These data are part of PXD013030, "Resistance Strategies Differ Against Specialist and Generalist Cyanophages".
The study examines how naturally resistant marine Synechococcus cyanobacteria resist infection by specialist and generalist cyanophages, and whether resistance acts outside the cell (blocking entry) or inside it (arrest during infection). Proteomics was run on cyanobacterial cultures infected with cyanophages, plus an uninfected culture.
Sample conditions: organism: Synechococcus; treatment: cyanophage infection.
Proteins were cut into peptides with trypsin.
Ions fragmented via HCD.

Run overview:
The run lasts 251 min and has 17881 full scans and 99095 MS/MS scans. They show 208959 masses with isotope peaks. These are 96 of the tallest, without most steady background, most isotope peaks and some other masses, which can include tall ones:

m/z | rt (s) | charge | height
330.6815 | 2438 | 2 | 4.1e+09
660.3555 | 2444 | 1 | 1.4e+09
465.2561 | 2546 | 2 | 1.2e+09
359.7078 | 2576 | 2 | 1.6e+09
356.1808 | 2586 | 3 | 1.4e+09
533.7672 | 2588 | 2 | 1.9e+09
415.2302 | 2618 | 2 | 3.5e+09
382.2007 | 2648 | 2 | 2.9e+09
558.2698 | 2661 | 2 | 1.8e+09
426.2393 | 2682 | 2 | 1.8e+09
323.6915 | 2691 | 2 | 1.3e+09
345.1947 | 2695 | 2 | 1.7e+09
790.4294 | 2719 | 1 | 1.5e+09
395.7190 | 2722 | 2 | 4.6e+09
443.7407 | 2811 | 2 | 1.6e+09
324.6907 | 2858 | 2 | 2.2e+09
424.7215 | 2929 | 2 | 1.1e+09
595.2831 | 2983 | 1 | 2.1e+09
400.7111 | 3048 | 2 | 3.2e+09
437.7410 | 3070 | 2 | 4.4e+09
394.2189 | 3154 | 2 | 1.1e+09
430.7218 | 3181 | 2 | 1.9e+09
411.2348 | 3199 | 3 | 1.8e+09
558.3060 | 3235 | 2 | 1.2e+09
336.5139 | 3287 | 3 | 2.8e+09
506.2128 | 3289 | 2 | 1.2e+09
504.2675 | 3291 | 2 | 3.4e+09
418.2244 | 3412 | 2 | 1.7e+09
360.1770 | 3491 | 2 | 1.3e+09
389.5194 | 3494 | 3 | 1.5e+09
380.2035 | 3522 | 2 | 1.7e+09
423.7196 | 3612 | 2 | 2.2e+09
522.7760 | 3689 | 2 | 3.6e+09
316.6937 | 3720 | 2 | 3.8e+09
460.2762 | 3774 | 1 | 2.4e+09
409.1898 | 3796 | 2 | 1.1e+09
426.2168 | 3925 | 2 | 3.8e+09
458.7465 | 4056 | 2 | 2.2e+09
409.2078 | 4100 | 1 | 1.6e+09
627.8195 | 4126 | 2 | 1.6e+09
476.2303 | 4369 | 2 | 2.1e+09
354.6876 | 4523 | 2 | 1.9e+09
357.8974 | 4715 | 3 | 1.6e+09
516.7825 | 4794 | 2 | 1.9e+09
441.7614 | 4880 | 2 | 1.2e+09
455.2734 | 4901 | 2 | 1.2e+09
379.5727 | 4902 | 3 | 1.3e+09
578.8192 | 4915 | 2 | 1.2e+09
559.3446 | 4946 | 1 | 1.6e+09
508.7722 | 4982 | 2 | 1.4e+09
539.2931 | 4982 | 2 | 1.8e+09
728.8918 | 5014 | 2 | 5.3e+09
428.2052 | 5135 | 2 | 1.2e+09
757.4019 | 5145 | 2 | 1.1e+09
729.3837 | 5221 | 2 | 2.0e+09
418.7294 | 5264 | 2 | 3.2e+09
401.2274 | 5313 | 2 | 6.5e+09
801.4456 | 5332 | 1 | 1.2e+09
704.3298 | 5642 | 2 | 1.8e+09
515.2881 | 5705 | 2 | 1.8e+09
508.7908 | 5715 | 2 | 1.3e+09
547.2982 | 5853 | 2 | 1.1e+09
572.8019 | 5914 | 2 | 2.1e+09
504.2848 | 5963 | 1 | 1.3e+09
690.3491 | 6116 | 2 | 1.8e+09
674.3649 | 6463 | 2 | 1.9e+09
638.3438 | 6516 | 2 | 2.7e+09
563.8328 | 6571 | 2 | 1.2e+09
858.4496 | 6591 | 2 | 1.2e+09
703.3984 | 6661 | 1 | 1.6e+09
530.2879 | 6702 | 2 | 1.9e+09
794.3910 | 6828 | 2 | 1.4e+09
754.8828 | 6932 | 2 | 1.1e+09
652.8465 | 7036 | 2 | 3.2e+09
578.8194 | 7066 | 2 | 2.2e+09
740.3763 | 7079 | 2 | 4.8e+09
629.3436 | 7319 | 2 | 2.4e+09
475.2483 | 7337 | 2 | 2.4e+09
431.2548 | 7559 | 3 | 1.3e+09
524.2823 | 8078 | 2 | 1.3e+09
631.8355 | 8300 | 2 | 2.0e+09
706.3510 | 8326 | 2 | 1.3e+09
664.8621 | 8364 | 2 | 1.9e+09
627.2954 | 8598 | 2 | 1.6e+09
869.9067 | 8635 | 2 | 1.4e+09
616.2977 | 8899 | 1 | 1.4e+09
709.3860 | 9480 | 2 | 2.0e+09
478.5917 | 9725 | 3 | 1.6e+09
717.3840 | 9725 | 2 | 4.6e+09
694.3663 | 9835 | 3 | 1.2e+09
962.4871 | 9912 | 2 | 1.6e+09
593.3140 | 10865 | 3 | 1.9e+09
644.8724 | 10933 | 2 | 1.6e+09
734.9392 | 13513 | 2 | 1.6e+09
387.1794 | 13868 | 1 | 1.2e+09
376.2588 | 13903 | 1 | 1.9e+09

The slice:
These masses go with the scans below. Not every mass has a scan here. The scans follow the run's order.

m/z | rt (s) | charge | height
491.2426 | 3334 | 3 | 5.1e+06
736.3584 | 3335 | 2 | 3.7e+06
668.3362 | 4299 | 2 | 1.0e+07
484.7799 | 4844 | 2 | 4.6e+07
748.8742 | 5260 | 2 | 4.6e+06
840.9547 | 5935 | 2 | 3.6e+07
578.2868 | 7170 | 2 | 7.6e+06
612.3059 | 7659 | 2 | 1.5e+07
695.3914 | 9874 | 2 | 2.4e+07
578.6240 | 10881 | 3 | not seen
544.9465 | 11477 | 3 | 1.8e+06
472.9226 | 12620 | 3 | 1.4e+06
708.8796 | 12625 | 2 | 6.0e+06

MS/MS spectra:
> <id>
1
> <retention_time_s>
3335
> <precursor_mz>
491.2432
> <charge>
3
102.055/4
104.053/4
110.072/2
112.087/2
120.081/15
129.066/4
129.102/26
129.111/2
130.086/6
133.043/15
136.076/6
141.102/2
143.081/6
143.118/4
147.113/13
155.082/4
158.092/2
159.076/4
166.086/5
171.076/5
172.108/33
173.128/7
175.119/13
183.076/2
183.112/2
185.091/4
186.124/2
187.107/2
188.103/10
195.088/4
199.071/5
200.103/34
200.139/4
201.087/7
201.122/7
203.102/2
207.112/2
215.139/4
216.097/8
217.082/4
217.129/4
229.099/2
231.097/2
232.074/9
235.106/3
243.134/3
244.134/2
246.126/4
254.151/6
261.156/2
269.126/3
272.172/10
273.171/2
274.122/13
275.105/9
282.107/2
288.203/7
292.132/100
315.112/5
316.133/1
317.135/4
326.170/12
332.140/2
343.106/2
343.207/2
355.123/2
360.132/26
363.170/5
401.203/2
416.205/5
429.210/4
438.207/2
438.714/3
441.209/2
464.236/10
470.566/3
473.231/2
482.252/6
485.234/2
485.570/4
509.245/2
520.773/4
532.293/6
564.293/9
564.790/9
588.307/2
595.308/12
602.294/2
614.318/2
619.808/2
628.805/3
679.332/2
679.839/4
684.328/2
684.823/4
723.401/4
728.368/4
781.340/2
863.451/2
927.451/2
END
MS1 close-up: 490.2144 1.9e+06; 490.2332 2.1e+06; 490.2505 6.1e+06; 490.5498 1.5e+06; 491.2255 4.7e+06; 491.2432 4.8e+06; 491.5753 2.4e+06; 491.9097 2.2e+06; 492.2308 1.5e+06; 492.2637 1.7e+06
Suggested sequence: NTESLGM[+15.9949]KP[+15.9949]TAYK (uncertain, 60%)
Labelled peaks: [(147.11, "y1"), (482.25, "y4"), (595.31, "y5"), (723.40, "y6"), (927.45, "y8"), (464.24, "y8^2"), (520.77, "y9^2"), (564.29, "y10^2"), (628.81, "y11^2"), (679.33, "y12^2"), (216.10, "b2"), (129.10, "y1-H2O"), (130.09, "y1-NH3"), (532.29, "y10-CH4SO^2"), (619.81, "y11-H2O^2"), (199.07, "b2-NH3"), (188.10, "a2"), (485.23, "p-H2O^3"), (485.57, "p-NH3^3"), (102.06, "imm(E)"), (104.05, "imm(M)"), (136.08, "imm(Y)"), (564.79, "y10^2 M+1")]

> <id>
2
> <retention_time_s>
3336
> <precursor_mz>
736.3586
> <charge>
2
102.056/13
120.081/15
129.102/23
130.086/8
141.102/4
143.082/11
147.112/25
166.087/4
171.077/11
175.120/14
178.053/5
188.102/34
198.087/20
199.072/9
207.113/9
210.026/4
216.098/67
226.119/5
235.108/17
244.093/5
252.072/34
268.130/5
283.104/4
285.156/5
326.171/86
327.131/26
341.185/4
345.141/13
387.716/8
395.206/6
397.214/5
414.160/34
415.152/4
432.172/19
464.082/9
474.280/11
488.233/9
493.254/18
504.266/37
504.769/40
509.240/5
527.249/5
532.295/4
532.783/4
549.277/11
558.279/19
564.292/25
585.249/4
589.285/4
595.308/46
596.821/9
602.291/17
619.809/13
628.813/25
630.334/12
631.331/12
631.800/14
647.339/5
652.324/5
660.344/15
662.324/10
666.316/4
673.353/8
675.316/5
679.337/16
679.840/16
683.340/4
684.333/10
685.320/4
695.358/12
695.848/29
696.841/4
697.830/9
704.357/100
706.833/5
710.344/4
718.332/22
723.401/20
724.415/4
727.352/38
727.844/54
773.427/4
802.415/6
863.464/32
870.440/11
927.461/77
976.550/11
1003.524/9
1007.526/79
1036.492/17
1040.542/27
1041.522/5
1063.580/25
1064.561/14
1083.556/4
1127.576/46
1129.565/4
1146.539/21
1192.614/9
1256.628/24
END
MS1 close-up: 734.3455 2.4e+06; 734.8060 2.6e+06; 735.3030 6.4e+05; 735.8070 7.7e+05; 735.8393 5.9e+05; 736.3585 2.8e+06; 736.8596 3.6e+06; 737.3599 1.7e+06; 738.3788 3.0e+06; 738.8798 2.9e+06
Suggested sequence: unknown

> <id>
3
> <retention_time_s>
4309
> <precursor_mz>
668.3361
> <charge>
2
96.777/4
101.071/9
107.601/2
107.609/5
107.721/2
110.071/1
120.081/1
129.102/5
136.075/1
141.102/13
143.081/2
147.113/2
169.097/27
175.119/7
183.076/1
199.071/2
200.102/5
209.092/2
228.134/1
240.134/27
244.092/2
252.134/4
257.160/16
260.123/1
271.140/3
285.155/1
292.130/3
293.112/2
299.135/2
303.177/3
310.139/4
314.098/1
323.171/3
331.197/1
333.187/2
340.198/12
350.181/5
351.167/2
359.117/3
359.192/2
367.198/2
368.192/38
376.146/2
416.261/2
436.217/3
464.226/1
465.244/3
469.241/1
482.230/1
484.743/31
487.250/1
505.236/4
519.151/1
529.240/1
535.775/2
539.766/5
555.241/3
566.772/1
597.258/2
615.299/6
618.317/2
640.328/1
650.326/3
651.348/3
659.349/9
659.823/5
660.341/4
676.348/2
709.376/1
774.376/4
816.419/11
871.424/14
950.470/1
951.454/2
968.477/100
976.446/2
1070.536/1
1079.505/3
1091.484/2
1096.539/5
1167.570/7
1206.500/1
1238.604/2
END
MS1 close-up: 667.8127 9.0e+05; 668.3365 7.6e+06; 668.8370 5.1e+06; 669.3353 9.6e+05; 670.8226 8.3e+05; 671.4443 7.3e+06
Suggested sequence: PAAQPPDNEIQR (secure, 99%)
Labelled peaks: [(175.12, "y1"), (303.18, "y2"), (416.26, "y3"), (659.35, "y5"), (774.38, "y6"), (871.42, "y7"), (436.22, "y7^2"), (968.48, "y8"), (484.74, "y8^2"), (1096.54, "y9"), (1167.57, "y10"), (1238.60, "y11"), (169.10, "b2"), (240.13, "b3"), (368.19, "b4"), (465.24, "b5"), (950.47, "y8-H2O"), (951.45, "y8-NH3"), (1079.51, "y9-NH3"), (539.77, "y9-H2O^2"), (350.18, "b4-H2O"), (351.17, "b4-NH3"), (141.10, "a2"), (340.20, "a4"), (659.82, "p-NH3^2"), (143.08, "internal AA"), (200.10, "internal AQ"), (244.09, "internal NE"), (271.14, "internal AAQ"), (310.14, "internal PPD"), (323.17, "internal QPP"), (359.12, "internal DNE"), (101.07, "imm(Q)")]

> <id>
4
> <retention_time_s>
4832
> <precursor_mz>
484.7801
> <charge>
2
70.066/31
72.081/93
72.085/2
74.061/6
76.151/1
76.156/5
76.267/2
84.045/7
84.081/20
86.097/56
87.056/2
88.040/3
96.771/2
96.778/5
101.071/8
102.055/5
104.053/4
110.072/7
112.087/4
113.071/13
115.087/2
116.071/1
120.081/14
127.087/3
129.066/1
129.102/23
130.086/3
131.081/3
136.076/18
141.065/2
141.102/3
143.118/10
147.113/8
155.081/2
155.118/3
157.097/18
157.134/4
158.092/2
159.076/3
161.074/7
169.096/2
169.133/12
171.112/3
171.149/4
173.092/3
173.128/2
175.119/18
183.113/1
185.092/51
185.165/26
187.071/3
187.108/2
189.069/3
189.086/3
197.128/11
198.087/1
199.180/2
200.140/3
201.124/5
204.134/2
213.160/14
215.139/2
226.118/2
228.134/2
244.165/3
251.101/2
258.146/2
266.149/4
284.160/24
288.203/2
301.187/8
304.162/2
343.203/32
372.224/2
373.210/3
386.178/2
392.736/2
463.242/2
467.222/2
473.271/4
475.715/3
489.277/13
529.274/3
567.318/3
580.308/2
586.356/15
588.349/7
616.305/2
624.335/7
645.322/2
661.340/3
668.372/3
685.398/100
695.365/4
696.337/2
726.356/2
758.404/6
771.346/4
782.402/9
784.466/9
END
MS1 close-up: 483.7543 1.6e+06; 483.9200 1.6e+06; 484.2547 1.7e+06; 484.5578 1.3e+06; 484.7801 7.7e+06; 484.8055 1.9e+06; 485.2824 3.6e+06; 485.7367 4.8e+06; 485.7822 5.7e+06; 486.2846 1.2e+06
Suggested sequence: SPVPVSVQR (secure, 99%)
Labelled peaks: [(175.12, "y1"), (489.28, "y4"), (588.35, "y5"), (685.40, "y6"), (343.20, "y6^2"), (784.47, "y7"), (392.74, "y7^2"), (185.09, "b2"), (284.16, "b3"), (567.32, "b6"), (158.09, "y1-NH3"), (668.37, "y6-NH3"), (266.15, "b3-H2O"), (157.10, "a2"), (169.10, "internal VS-H2O"), (169.13, "internal PV-CO"), (187.11, "internal VS"), (197.13, "internal PV"), (200.14, "internal VQ-CO"), (228.13, "internal VQ"), (70.07, "imm(P)"), (72.08, "imm(V)"), (84.05, "imm(Q-NH3)"), (101.07, "imm(Q)"), (112.09, "imm(R-NH3)")]

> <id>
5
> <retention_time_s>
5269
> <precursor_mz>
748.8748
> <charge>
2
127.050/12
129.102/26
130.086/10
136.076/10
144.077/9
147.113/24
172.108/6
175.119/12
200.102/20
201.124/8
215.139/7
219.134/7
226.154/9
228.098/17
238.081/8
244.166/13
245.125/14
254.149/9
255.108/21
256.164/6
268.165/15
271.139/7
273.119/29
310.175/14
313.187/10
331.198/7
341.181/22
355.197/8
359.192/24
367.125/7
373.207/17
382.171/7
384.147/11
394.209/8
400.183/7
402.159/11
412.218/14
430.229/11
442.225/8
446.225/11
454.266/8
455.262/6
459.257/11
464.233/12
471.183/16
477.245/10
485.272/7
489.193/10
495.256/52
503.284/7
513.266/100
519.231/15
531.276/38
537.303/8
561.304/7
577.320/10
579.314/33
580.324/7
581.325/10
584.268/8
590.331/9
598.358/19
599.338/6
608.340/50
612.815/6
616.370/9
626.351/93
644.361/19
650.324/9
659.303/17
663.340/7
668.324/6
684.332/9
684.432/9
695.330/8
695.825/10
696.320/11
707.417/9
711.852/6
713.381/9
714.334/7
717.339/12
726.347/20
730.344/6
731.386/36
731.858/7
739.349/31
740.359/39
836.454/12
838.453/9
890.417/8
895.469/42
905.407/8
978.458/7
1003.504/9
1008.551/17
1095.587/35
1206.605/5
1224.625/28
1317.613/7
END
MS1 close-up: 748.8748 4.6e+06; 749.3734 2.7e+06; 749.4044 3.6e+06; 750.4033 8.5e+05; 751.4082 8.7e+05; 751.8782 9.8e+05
Suggested sequence: [+57.0215]-NTESLGMKPTAYK (probable, 85%)
Labelled peaks: [(147.11, "y1"), (310.18, "y2"), (579.31, "y5"), (707.42, "y6"), (838.45, "y7"), (895.47, "y8"), (1008.55, "y9"), (1095.59, "y10"), (1224.63, "y11"), (612.82, "y11^2"), (663.34, "y12^2"), (273.12, "b2"), (402.16, "b3"), (489.19, "b4"), (659.30, "b6"), (129.10, "y1-H2O"), (130.09, "y1-NH3"), (561.30, "y5-H2O"), (1206.61, "y11-H2O"), (255.11, "b2-H2O"), (384.15, "b3-H2O"), (471.18, "b4-H2O"), (584.27, "b5-H2O"), (144.08, "a1"), (245.13, "a2"), (740.36, "p-NH3^2"), (136.08, "imm(Y)")]

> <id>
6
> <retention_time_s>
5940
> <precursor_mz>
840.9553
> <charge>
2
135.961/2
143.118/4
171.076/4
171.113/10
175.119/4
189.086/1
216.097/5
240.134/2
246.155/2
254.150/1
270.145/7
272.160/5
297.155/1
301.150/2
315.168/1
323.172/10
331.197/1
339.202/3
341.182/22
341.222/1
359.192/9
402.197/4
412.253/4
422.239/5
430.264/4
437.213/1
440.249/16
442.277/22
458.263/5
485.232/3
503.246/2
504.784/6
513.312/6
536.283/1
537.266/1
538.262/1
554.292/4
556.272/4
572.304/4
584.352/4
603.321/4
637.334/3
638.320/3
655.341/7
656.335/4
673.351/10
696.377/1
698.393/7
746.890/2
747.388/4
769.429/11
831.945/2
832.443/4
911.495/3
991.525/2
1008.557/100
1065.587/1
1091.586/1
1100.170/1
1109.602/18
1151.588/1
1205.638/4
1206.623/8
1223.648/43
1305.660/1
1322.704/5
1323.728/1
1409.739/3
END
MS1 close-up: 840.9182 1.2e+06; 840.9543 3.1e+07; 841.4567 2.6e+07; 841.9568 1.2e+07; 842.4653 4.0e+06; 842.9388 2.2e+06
Suggested sequence: AVTSVNTPAAANAAPVAR (secure, 99%)
Labelled peaks: [(175.12, "y1"), (246.16, "y2"), (442.28, "y4"), (513.31, "y5"), (584.35, "y6"), (698.39, "y7"), (769.43, "y8"), (911.50, "y10"), (1008.56, "y11"), (504.78, "y11^2"), (1109.60, "y12"), (1223.65, "y13"), (1322.70, "y14"), (1409.74, "y15"), (171.11, "b2"), (272.16, "b3"), (359.19, "b4"), (458.26, "b5"), (572.30, "b6"), (673.35, "b7"), (991.53, "y11-NH3"), (1091.59, "y12-H2O"), (1205.64, "y13-H2O"), (1206.62, "y13-NH3"), (603.32, "y13-H2O^2"), (696.38, "y15-H2O^2"), (746.89, "y16-H2O^2"), (747.39, "y16-NH3^2"), (254.15, "b3-H2O"), (341.18, "b4-H2O"), (440.25, "b5-H2O"), (554.29, "b6-H2O"), (655.34, "b7-H2O"), (143.12, "a2"), (331.20, "a4"), (430.26, "a5"), (831.95, "p-H2O^2"), (832.44, "p-NH3^2"), (171.08, "internal TS-H2O"), (189.09, "internal TS"), (216.10, "internal NT"), (240.13, "internal PAA"), (270.15, "internal TPA"), (297.16, "internal VNT-H2O"), (301.15, "internal SVN"), (315.17, "internal VNT"), (339.20, "internal AAPV"), (402.20, "internal TSVN")]

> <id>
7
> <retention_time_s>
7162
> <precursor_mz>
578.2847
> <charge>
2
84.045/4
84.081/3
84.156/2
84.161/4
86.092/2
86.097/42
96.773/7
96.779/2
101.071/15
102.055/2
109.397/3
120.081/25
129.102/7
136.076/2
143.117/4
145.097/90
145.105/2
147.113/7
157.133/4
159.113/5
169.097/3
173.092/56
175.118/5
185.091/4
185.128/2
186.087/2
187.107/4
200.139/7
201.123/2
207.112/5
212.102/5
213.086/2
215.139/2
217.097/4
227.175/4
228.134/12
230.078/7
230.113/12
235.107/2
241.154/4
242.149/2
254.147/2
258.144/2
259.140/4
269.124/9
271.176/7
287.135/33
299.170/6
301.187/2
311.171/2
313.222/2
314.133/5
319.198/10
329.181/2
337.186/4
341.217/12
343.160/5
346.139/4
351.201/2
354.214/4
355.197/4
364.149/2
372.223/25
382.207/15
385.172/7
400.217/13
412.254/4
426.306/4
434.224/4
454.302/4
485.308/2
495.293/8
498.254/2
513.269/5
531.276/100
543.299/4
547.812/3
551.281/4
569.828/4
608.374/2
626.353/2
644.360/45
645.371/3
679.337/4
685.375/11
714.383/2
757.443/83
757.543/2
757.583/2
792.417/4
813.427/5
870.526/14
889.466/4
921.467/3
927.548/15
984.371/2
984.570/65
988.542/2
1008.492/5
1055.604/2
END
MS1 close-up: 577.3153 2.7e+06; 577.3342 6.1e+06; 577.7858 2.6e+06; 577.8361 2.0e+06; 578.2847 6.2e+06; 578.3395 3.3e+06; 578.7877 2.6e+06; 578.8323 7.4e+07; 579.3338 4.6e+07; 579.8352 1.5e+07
Suggested sequence: FSEIQAEGFK (probable, 85%)
Labelled peaks: [(147.11, "y1"), (351.20, "y3"), (551.28, "y5"), (679.34, "y6"), (792.42, "y7"), (921.47, "y8"), (1008.49, "y9"), (235.11, "b2"), (364.15, "b3"), (129.10, "y1-H2O"), (217.10, "b2-H2O"), (346.14, "b3-H2O"), (207.11, "a2"), (84.05, "imm(E-H2O)"), (84.08, "imm(K-NH3)"), (86.10, "imm(L/I)"), (101.07, "imm(Q)"), (102.06, "imm(E)"), (120.08, "imm(F)")]

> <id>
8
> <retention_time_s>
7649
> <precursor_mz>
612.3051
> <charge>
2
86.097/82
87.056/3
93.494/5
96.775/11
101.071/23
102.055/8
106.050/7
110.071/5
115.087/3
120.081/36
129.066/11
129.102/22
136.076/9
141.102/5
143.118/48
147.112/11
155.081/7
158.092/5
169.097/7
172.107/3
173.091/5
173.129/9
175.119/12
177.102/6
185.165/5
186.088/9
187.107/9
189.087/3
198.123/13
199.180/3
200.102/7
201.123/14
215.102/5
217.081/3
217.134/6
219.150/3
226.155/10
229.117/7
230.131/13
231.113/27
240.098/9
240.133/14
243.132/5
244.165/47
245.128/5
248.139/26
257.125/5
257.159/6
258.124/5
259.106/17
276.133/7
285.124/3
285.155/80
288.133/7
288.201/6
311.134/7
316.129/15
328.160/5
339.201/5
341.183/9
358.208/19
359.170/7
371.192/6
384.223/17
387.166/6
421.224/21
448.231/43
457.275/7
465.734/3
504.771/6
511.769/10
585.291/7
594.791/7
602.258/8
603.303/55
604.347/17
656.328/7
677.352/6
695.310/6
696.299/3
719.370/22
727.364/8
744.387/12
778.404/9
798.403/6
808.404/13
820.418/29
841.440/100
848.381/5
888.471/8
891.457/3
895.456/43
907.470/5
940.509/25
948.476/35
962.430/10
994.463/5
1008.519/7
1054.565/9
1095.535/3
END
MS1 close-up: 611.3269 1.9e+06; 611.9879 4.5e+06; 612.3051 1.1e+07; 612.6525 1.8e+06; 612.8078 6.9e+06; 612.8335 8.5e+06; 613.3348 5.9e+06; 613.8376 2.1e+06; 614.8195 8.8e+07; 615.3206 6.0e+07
Suggested sequence: QFGATDFVNPK (secure, 99%)
Labelled peaks: [(147.11, "y1"), (244.17, "y2"), (358.21, "y3"), (457.28, "y4"), (604.35, "y5"), (719.37, "y6"), (820.42, "y7"), (891.46, "y8"), (948.48, "y9"), (1095.54, "y10"), (276.13, "b2"), (129.10, "y1-H2O"), (226.16, "y2-H2O"), (341.18, "y3-NH3"), (465.73, "y9-H2O^2"), (258.12, "b2-H2O"), (259.11, "b2-NH3"), (316.13, "b3-NH3"), (387.17, "b4-NH3"), (602.26, "b6-H2O"), (962.43, "b9-H2O"), (101.07, "a1"), (248.14, "a2"), (603.30, "p-H2O^2"), (87.06, "imm(N)"), (120.08, "imm(F)")]

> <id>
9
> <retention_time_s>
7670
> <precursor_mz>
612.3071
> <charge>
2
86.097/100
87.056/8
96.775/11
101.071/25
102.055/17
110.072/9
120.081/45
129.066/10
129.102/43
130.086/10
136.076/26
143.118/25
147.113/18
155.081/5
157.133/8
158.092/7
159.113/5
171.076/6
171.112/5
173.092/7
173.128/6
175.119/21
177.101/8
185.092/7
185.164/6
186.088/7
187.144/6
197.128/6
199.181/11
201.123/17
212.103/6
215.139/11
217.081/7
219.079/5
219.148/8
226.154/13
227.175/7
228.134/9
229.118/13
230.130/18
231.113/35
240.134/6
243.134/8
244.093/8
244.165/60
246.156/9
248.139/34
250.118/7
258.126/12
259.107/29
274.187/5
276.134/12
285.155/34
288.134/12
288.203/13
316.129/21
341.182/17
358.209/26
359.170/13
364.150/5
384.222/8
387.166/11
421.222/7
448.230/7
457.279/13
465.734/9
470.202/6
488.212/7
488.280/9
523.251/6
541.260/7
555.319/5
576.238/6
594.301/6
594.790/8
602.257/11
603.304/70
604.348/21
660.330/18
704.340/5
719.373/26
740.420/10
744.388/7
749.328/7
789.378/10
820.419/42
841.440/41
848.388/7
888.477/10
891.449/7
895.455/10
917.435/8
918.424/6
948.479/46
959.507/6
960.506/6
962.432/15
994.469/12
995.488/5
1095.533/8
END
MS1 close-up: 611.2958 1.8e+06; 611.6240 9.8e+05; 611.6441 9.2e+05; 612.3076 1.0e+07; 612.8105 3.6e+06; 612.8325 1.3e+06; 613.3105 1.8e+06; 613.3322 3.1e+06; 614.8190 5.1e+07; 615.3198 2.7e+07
Same precursor as scan 8 and at about the same time. The peaks in common include scan 8's y2, y3, y4, y5, y6, y7, y8 and y9.
Suggested sequence: QFGATDFVNPK (secure, 99%)
Labelled peaks: [(147.11, "y1"), (244.17, "y2"), (358.21, "y3"), (457.28, "y4"), (604.35, "y5"), (719.37, "y6"), (820.42, "y7"), (891.45, "y8"), (948.48, "y9"), (276.13, "b2"), (129.10, "y1-H2O"), (130.09, "y1-NH3"), (226.15, "y2-H2O"), (341.18, "y3-NH3"), (465.73, "y9-H2O^2"), (258.13, "b2-H2O"), (259.11, "b2-NH3"), (316.13, "b3-NH3"), (387.17, "b4-NH3"), (488.21, "b5-NH3"), (602.26, "b6-H2O"), (749.33, "b7-H2O"), (848.39, "b8-H2O"), (962.43, "b9-H2O"), (101.07, "a1"), (248.14, "a2"), (603.30, "p-H2O^2"), (129.07, "internal GA"), (155.08, "internal AT-H2O"), (173.09, "internal AT"), (212.10, "internal NP"), (217.08, "internal TD"), (364.15, "internal TDF"), (87.06, "imm(N)"), (120.08, "imm(F)")]

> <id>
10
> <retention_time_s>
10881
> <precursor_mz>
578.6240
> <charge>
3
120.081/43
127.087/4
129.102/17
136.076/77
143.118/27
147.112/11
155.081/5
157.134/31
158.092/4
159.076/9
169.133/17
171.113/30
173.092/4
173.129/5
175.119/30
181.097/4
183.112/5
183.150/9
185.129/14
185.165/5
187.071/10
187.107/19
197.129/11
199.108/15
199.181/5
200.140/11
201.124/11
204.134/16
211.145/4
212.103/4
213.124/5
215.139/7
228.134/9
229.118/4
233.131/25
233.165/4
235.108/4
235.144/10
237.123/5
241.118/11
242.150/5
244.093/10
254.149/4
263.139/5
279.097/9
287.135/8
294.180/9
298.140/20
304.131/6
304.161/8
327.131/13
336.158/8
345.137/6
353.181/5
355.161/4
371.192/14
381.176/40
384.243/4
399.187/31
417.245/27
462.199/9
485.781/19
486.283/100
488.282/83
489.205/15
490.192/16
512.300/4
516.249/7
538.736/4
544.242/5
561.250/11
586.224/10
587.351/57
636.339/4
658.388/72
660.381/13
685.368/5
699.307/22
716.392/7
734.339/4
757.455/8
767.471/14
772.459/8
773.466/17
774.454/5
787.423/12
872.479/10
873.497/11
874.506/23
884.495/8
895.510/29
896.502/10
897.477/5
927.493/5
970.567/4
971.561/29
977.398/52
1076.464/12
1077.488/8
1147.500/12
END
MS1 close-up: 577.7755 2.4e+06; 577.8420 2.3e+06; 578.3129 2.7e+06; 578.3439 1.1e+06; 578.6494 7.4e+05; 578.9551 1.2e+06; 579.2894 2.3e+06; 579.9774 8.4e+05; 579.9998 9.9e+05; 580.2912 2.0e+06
Suggested sequence: FGHDELYDVAVAIER (secure, 99%)
Labelled peaks: [(175.12, "y1"), (304.16, "y2"), (417.25, "y3"), (488.28, "y4"), (587.35, "y5"), (294.18, "y5^2"), (658.39, "y6"), (757.46, "y7"), (872.48, "y8"), (586.22, "b5"), (699.31, "b6"), (977.40, "b8"), (489.21, "b8^2"), (1076.46, "b9"), (538.74, "b9^2"), (1147.50, "b10"), (158.09, "y1-NH3"), (287.14, "y2-NH3"), (242.15, "internal AVA"), (120.08, "imm(F)"), (136.08, "imm(Y)")]

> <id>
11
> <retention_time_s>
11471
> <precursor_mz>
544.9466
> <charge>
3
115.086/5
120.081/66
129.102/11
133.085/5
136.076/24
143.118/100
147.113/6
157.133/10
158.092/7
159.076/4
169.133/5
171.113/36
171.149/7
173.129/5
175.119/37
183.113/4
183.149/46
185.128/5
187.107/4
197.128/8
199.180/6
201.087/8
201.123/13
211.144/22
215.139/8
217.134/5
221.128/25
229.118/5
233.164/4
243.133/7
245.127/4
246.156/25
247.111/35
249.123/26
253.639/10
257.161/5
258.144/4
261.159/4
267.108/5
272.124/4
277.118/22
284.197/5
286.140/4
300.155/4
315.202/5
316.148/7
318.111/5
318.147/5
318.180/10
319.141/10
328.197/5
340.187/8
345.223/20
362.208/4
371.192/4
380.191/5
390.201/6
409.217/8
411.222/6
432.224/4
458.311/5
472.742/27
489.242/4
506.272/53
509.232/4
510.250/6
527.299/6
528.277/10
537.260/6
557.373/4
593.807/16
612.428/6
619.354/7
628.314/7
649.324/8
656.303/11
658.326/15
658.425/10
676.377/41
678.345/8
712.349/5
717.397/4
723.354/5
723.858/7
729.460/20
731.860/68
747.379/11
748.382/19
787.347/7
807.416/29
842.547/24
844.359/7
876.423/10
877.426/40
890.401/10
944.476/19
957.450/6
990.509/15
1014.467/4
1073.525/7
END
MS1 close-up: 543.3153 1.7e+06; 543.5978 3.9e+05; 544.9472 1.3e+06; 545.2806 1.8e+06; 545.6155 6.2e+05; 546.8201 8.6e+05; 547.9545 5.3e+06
Suggested sequence: AVFELEHMGLPFSR (secure, 99%)
Labelled peaks: [(175.12, "y1"), (409.22, "y3"), (506.27, "y4"), (253.64, "y4^2"), (619.35, "y5"), (676.38, "y6"), (807.42, "y7"), (944.48, "y8"), (472.74, "y8^2"), (1073.53, "y9"), (537.26, "y9^2"), (593.81, "y10^2"), (658.33, "y11^2"), (731.86, "y12^2"), (171.11, "b2"), (318.18, "b3"), (957.45, "b8"), (1014.47, "b9"), (158.09, "y1-NH3"), (245.13, "y2-NH3"), (489.24, "y4-NH3"), (649.32, "y11-H2O^2"), (143.12, "a2"), (183.15, "internal LP-CO"), (211.14, "internal LP"), (215.14, "internal EL-CO"), (243.13, "internal EL"), (249.12, "internal FE-CO"), (267.11, "internal EH"), (277.12, "internal FE"), (380.19, "internal LEH"), (390.20, "internal FEL"), (509.23, "internal ELEH"), (120.08, "imm(F)")]

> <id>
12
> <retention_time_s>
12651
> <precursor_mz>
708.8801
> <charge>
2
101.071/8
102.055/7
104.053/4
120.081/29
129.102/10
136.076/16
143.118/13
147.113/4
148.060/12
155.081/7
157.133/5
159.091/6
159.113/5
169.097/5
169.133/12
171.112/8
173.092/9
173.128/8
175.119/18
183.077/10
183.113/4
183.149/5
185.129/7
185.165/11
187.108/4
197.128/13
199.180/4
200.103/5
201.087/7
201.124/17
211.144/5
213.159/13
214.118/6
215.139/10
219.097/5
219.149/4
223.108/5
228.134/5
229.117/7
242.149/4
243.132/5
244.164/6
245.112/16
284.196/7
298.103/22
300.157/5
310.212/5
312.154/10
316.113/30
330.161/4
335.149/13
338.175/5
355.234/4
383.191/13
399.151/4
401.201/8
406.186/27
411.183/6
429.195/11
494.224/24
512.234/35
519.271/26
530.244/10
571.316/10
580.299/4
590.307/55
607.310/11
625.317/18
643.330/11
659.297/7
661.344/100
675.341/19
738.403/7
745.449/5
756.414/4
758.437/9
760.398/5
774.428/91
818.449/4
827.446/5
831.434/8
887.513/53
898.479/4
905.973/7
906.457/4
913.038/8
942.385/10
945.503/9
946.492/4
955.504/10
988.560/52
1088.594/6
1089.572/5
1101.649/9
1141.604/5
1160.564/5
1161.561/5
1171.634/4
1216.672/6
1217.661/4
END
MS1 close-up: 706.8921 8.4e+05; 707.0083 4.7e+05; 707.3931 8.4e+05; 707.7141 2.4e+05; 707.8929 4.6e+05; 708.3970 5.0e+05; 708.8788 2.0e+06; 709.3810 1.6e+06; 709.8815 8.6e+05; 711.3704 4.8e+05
Suggested sequence: EADLTLLAALAC[+57.0215]R (secure, 99%)
Labelled peaks: [(175.12, "y1"), (335.15, "y2"), (406.19, "y3"), (519.27, "y4"), (590.31, "y5"), (661.34, "y6"), (774.43, "y7"), (887.51, "y8"), (988.56, "y9"), (1101.65, "y10"), (1216.67, "y11"), (201.09, "b2"), (316.11, "b3"), (429.20, "b4"), (530.24, "b5"), (643.33, "b6"), (756.41, "b7"), (827.45, "b8"), (898.48, "b9"), (183.08, "b2-H2O"), (298.10, "b3-H2O"), (411.18, "b4-H2O"), (512.23, "b5-H2O"), (625.32, "b6-H2O"), (738.40, "b7-H2O"), (102.06, "a1"), (173.09, "a2"), (401.20, "a4"), (157.13, "internal LA-CO"), (185.13, "internal LA"), (197.13, "internal LT-H2O"), (201.12, "internal DL-CO"), (215.14, "internal LT"), (229.12, "internal DL"), (300.16, "internal ADL")]

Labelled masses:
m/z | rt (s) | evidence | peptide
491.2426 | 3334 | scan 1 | NTESLGM[+15.9949]KP[+15.9949]TAYK (uncertain)
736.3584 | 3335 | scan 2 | unknown
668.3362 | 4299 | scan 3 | PAAQPPDNEIQR
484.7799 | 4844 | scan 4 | SPVPVSVQR
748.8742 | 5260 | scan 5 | [+57.0215]-NTESLGMKPTAYK
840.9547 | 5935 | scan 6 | AVTSVNTPAAANAAPVAR
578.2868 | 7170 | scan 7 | FSEIQAEGFK
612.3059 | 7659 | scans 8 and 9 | QFGATDFVNPK
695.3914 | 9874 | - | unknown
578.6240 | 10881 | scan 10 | FGHDELYDVAVAIER
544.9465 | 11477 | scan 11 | AVFELEHMGLPFSR
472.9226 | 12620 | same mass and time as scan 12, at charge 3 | EADLTLLAALAC[+57.0215]R
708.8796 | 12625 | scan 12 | EADLTLLAALAC[+57.0215]R